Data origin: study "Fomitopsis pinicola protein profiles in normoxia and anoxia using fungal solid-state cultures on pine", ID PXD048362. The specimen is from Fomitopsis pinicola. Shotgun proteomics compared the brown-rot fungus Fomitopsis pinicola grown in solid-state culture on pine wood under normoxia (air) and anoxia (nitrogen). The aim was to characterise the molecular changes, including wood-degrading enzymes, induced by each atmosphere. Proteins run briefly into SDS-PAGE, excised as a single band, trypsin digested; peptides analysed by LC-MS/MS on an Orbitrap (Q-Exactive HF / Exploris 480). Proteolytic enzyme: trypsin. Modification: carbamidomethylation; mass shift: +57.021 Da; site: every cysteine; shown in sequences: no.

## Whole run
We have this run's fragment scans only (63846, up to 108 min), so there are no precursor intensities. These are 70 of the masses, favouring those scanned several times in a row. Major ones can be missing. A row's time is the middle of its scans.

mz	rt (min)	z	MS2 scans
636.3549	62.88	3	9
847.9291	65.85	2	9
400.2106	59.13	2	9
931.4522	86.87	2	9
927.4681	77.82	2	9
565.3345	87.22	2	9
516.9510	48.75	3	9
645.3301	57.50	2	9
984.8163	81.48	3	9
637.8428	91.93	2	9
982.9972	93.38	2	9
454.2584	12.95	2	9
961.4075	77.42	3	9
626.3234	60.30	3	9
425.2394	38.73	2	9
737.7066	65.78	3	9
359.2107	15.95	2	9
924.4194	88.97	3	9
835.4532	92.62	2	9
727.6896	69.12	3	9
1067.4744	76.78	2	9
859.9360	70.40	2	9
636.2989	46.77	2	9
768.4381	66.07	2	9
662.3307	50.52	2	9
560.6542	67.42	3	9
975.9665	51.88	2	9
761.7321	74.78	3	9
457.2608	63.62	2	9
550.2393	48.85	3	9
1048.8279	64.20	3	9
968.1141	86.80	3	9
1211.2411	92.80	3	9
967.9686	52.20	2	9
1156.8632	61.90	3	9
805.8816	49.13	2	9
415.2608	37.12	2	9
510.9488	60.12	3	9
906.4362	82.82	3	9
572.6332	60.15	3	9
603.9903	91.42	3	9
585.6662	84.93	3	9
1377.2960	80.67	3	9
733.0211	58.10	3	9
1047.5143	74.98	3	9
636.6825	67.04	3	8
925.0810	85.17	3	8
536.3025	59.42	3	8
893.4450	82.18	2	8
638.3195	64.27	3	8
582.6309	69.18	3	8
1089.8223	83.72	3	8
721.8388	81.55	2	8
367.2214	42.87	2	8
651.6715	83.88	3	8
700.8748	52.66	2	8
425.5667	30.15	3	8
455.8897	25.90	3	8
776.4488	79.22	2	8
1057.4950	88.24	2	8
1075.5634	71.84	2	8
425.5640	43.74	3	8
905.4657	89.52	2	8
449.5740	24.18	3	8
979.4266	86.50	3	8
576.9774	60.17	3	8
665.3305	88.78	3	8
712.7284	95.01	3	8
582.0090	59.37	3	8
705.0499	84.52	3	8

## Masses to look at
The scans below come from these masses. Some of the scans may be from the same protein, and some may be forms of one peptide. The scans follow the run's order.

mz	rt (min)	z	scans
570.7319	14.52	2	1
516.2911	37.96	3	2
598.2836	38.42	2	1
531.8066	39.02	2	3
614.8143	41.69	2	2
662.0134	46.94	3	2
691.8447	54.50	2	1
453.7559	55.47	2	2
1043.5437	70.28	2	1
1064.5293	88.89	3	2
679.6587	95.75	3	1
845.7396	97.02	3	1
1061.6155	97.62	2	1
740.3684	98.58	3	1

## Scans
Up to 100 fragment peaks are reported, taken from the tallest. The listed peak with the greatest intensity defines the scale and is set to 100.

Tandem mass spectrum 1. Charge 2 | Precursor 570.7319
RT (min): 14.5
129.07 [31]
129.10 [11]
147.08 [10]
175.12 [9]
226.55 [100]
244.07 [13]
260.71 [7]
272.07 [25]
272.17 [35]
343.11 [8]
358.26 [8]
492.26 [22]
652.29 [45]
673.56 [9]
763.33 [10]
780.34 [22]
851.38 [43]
Proposed peptide: ECAQCGYPR (prob. 0.99)
Interpreted peaks: 175.12 is y1+; 272.07 is b2-H2O+; 272.17 is y2+; 343.11 is b3-H2O+; 492.26 is y4+; 652.29 is y5+; 780.34 is y6+; 851.38 is y7+

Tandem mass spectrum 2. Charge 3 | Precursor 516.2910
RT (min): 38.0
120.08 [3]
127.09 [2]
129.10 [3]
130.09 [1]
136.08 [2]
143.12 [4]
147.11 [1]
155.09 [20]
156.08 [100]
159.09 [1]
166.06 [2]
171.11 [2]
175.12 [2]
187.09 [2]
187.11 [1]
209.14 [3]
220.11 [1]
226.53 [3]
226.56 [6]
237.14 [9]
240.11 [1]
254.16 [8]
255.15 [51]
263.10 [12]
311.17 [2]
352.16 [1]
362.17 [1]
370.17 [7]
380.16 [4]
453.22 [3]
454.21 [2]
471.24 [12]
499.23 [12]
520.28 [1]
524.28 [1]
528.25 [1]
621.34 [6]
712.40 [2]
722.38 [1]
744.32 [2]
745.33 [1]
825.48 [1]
Proposed peptide: GLAGEKGVITPSYVR (prob. 0.90)
Interpreted peaks: 136.08 is imm(Y); 143.12 is a2+; 171.11 is b2+; 175.12 is y1+; 311.17 is y5++; 524.28 is y4+; 621.34 is y5+; 712.40 is b8+; 722.38 is y6+; 825.48 is b9+

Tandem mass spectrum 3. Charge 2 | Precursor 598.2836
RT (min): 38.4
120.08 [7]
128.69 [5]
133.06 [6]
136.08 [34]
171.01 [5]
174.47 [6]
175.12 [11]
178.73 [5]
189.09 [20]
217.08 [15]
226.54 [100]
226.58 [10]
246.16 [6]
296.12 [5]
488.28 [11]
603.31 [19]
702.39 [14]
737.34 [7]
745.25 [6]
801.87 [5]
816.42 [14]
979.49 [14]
Proposed peptide: SEYNVDLEAR (prob. 0.99)
Interpreted peaks: 136.08 is imm(Y); 175.12 is y1+; 189.09 is a2+; 217.08 is b2+; 246.16 is y2+; 488.28 is y4+; 603.31 is y5+; 702.39 is y6+; 816.42 is y7+; 979.49 is y8+

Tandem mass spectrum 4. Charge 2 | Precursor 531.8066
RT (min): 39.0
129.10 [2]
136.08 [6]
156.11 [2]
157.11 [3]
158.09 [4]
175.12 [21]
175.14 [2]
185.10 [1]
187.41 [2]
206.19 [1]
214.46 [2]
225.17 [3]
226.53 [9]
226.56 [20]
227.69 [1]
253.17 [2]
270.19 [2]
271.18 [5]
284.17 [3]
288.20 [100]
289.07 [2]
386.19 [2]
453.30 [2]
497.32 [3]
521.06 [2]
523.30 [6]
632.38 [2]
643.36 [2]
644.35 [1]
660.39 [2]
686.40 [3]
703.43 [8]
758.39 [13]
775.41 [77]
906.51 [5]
Proposed peptide: RLNLYDIR (prob. 0.99)
Interpreted peaks: 136.08 is imm(Y); 157.11 is y1-H2O+; 158.09 is y1-NH3+; 175.12 is y1+; 253.17 is b2-NH3+; 270.19 is b2+; 271.18 is y2-NH3+; 288.20 is y2+; 497.32 is b4+; 523.30 is precursor-NH3++; 643.36 is b5-NH3+; 660.39 is b5+; 758.39 is b6-NH3+; 775.41 is b6+; 906.51 is y7+

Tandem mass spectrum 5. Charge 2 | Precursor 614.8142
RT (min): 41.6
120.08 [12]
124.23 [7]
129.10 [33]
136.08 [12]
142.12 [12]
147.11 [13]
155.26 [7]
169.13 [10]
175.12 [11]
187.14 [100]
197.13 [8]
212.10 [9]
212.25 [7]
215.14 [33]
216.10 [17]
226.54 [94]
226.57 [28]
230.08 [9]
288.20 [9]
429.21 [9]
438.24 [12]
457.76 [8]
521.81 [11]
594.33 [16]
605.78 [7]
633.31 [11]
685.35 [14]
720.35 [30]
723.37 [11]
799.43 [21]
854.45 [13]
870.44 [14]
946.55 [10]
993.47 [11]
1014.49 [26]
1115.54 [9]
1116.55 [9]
Proposed peptide: ITGSFEGVQYK (prob. 0.99)
Interpreted peaks: 120.08 is imm(F); 129.10 is y1-H2O+; 136.08 is imm(Y); 147.11 is y1+; 187.14 is a2+; 197.13 is b2-H2O+; 215.14 is b2+; 438.24 is y3+; 594.33 is y5+; 723.37 is y6+; 870.44 is y7+; 1014.49 is y9+; 1115.54 is y10+

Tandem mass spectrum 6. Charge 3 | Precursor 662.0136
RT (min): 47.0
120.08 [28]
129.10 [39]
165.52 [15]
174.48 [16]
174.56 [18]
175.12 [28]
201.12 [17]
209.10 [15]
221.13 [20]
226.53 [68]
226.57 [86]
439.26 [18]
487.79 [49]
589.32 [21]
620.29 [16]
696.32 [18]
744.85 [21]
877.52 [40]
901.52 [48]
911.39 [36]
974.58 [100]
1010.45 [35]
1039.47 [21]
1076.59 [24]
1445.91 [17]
Proposed peptide: HATEEAGTNVPPILHELR (prob. 0.90)
Interpreted peaks: 175.12 is y1+; 209.10 is b2+; 487.79 is y8++; 877.52 is y7+; 911.39 is b9+; 974.58 is y8+; 1010.45 is b10+

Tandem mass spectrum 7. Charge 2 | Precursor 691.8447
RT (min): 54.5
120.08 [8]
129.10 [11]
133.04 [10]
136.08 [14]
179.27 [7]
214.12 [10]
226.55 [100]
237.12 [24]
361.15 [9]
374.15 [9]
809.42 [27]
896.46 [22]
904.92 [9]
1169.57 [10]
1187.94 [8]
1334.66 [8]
Proposed peptide: VNCLSPGYMLTK (prob. 0.90)
Interpreted peaks: 129.10 is y1-H2O+; 133.04 is imm(C(cam)); 136.08 is imm(Y); 214.12 is b2+; 361.15 is internal CLS; 374.15 is b3+; 809.42 is y7+; 896.46 is y8+; 1169.57 is y10+

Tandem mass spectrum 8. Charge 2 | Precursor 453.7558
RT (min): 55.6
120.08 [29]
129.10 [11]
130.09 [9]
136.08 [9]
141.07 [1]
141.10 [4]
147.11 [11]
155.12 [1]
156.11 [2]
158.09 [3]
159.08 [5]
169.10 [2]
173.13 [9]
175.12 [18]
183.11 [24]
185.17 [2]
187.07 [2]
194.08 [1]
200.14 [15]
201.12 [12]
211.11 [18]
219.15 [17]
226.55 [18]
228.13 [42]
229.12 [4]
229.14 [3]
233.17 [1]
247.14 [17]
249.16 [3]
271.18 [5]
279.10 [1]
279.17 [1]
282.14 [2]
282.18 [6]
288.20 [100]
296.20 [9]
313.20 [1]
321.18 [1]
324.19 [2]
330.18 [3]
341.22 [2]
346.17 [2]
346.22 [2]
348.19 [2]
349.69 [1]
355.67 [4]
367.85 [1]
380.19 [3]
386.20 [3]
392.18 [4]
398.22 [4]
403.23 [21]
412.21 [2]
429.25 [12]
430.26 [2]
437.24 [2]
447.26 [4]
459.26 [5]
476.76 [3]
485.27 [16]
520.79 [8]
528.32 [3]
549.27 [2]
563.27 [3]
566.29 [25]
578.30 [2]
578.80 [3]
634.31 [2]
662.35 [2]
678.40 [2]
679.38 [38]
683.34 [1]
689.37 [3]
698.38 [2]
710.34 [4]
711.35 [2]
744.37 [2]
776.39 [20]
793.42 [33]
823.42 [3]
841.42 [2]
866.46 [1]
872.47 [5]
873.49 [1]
Relative to scan 4, this peptide measures about 156.10 Da lighter. Recurring here: that scan's y1+ and y2+. Shifted by that mass: scan 4's b4+ to 341.22 (b3+ here).
Proposed peptide: LNLYDIR (prob. 0.99)
Interpreted peaks: 136.08 is imm(Y); 158.09 is y1-NH3+; 175.12 is y1+; 200.14 is a2+; 201.12 is internal DI-CO; 211.11 is b2-NH3+; 228.13 is b2+; 229.12 is internal DI; 271.18 is y2-NH3+; 279.10 is internal YD; 288.20 is y2+; 324.19 is b3-NH3+; 341.22 is b3+; 386.20 is y3-NH3+; 392.18 is internal LYD; 403.23 is y3+; 549.27 is y4-NH3+; 566.29 is y4+; 662.35 is y5-NH3+; 679.38 is y5+; 776.39 is y6-NH3+; 793.42 is y6+

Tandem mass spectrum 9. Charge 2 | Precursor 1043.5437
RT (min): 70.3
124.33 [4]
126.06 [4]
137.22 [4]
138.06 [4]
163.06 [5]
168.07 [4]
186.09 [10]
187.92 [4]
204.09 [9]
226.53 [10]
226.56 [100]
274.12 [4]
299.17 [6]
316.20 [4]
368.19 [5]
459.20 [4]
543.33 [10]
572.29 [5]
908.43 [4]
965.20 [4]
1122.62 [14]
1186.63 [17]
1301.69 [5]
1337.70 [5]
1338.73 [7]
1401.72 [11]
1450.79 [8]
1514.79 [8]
Proposed peptide: ANICIITNPVNSM(ox)VPIASR (prob. 0.90)
Interpreted peaks: 186.09 is b2+; 299.17 is b3+; 459.20 is b4+; 543.33 is y5+; 572.29 is b5+; 1122.62 is y11-CH4SO+; 1186.63 is y11+; 1401.72 is y13+; 1514.79 is y14+

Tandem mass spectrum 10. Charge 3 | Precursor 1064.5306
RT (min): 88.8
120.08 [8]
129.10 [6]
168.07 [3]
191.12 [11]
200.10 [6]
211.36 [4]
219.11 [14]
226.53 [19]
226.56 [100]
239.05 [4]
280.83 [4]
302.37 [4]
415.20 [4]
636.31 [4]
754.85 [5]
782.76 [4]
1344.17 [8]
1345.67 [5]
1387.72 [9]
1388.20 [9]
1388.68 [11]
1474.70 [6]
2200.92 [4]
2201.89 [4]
Proposed peptide: AFAQSGCTQLAILDLKEEEAQEAAEELVK (prob. 0.60)
Interpreted peaks: 120.08 is imm(F); 129.10 is y1-H2O+; 191.12 is a2+; 219.11 is b2+; 1344.17 is y24++; 1345.67 is y12+; 1387.72 is y25++; 1474.70 is y13+

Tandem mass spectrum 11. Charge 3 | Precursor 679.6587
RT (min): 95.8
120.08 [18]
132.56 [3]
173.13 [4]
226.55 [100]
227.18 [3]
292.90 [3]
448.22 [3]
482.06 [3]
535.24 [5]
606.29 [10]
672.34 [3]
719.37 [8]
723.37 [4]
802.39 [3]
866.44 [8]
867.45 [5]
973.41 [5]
Proposed peptide: MGDPEDLSGAVVFLASDASR (prob. 0.85)
Interpreted peaks: 120.08 is imm(F); 448.22 is y4+; 535.24 is y5+; 606.29 is y6+; 719.37 is y7+; 866.44 is y8+; 867.45 is y17++; 973.41 is b10+

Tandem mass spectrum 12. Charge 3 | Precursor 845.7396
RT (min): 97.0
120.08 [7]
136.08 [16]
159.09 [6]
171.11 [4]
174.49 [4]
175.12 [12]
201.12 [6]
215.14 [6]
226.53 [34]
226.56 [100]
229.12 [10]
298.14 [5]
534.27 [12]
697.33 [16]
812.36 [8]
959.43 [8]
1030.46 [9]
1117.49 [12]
Proposed peptide: IDSVVASAGIVENYSAFDYPFDR (prob. 0.90)
Interpreted peaks: 120.08 is imm(F); 136.08 is imm(Y); 171.11 is internal VA; 175.12 is y1+; 201.12 is a2+; 229.12 is b2+; 298.14 is b3-H2O+; 534.27 is y4+; 697.33 is y5+; 812.36 is y6+; 959.43 is y7+; 1030.46 is y8+; 1117.49 is y9+

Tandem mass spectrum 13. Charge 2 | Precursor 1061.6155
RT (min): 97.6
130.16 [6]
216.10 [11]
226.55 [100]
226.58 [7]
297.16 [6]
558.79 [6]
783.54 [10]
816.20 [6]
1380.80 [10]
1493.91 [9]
Proposed peptide: NTNVTVLGAGGGIGQPLSLLLK (prob. 0.60)
Interpreted peaks: 216.10 is b2+; 783.54 is y7+; 1380.80 is y15+; 1493.91 is y16+

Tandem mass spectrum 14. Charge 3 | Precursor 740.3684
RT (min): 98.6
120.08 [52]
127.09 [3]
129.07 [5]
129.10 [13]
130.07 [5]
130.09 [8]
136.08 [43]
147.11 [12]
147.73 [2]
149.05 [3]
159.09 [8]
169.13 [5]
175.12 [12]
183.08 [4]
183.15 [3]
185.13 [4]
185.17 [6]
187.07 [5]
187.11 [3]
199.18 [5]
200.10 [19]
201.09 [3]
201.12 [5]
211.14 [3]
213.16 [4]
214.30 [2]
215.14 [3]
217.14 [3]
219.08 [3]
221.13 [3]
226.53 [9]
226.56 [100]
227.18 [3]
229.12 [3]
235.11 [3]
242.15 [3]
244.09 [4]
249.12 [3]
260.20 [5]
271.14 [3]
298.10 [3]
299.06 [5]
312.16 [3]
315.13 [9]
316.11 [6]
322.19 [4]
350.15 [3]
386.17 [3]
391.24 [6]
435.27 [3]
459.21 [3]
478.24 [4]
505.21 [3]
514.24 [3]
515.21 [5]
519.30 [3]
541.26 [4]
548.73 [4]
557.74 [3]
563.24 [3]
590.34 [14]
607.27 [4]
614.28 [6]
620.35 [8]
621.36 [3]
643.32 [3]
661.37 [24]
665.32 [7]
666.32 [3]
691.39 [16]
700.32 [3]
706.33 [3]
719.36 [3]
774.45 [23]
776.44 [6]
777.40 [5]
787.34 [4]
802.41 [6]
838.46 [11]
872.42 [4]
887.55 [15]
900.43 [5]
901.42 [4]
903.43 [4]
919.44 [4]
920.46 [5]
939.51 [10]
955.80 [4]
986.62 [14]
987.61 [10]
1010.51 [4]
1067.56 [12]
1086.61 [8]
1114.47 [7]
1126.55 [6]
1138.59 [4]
Proposed peptide: AGAGSATLSMAYAGATFANALFR (prob. 0.99)
Interpreted peaks: 120.08 is imm(F); 129.07 is b2+; 136.08 is imm(Y); 175.12 is y1+; 200.10 is b3+; 322.19 is y2+; 435.27 is y3+; 620.35 is y5+; 691.39 is y6+; 838.46 is y7+; 900.43 is b11-H2O+; 939.51 is y8+; 1010.51 is y20++; 1067.56 is y10+; 1138.59 is y11+

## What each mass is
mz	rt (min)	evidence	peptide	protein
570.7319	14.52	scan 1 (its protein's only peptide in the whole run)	ECAQCGYPR	Ribosomal protein L37 (A0A165RJV8) (rests on one peptide)
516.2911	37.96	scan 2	GLAGEKGVITPSYVR	malate dehydrogenase (S8DUW8)
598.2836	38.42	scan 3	SEYNVDLEAR	F-actin-capping protein subunit alpha (S8E4Y4)
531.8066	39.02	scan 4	RLNLYDIR	malate dehydrogenase (S8DUW8)
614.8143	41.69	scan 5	ITGSFEGVQYK	Altered inheritance of mitochondria protein 24, mitochondrial (S8FTD1)
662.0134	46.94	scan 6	HATEEAGTNVPPILHELR	V-type proton ATPase subunit a (S8E5Y5)
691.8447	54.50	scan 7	VNCLSPGYMLTK	NAD-binding protein (S8FL60)
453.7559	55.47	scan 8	LNLYDIR	malate dehydrogenase (S8DUW8)
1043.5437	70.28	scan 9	ANICIITNPVNSM(ox)VPIASR	malate dehydrogenase (S8DUW8)
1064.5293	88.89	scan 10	AFAQSGCTQLAILDLKEEEAQEAAEELVK (uncertain)	NAD-binding protein (S8FL60), if the peptide is right
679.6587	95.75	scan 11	MGDPEDLSGAVVFLASDASR	NAD-binding protein (S8FL60)
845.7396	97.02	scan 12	IDSVVASAGIVENYSAFDYPFDR	NAD-binding protein (S8FL60)
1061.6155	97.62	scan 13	NTNVTVLGAGGGIGQPLSLLLK (uncertain)	malate dehydrogenase (S8DUW8), if the peptide is right
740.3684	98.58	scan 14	AGAGSATLSMAYAGATFANALFR	malate dehydrogenase (S8DUW8)

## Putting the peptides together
- Scans 2, 4, 8, 9 and 14: 5 peptides of malate dehydrogenase (FOMPIDRAFT_1152597, S8DUW8, Fomitopsis schrenkii). These scans cover residues 51-58, 133-151 and 240-277 of its 336 residues. Scan 13 may belong here too.
- Scans 7, 11 and 12: 3 peptides of NAD-binding protein (FOMPIDRAFT_159509, S8FL60, Fomitopsis schrenkii). These scans cover residues 153-175, 251-262 and 287-306 of its 322 residues. Scan 10 may belong here too.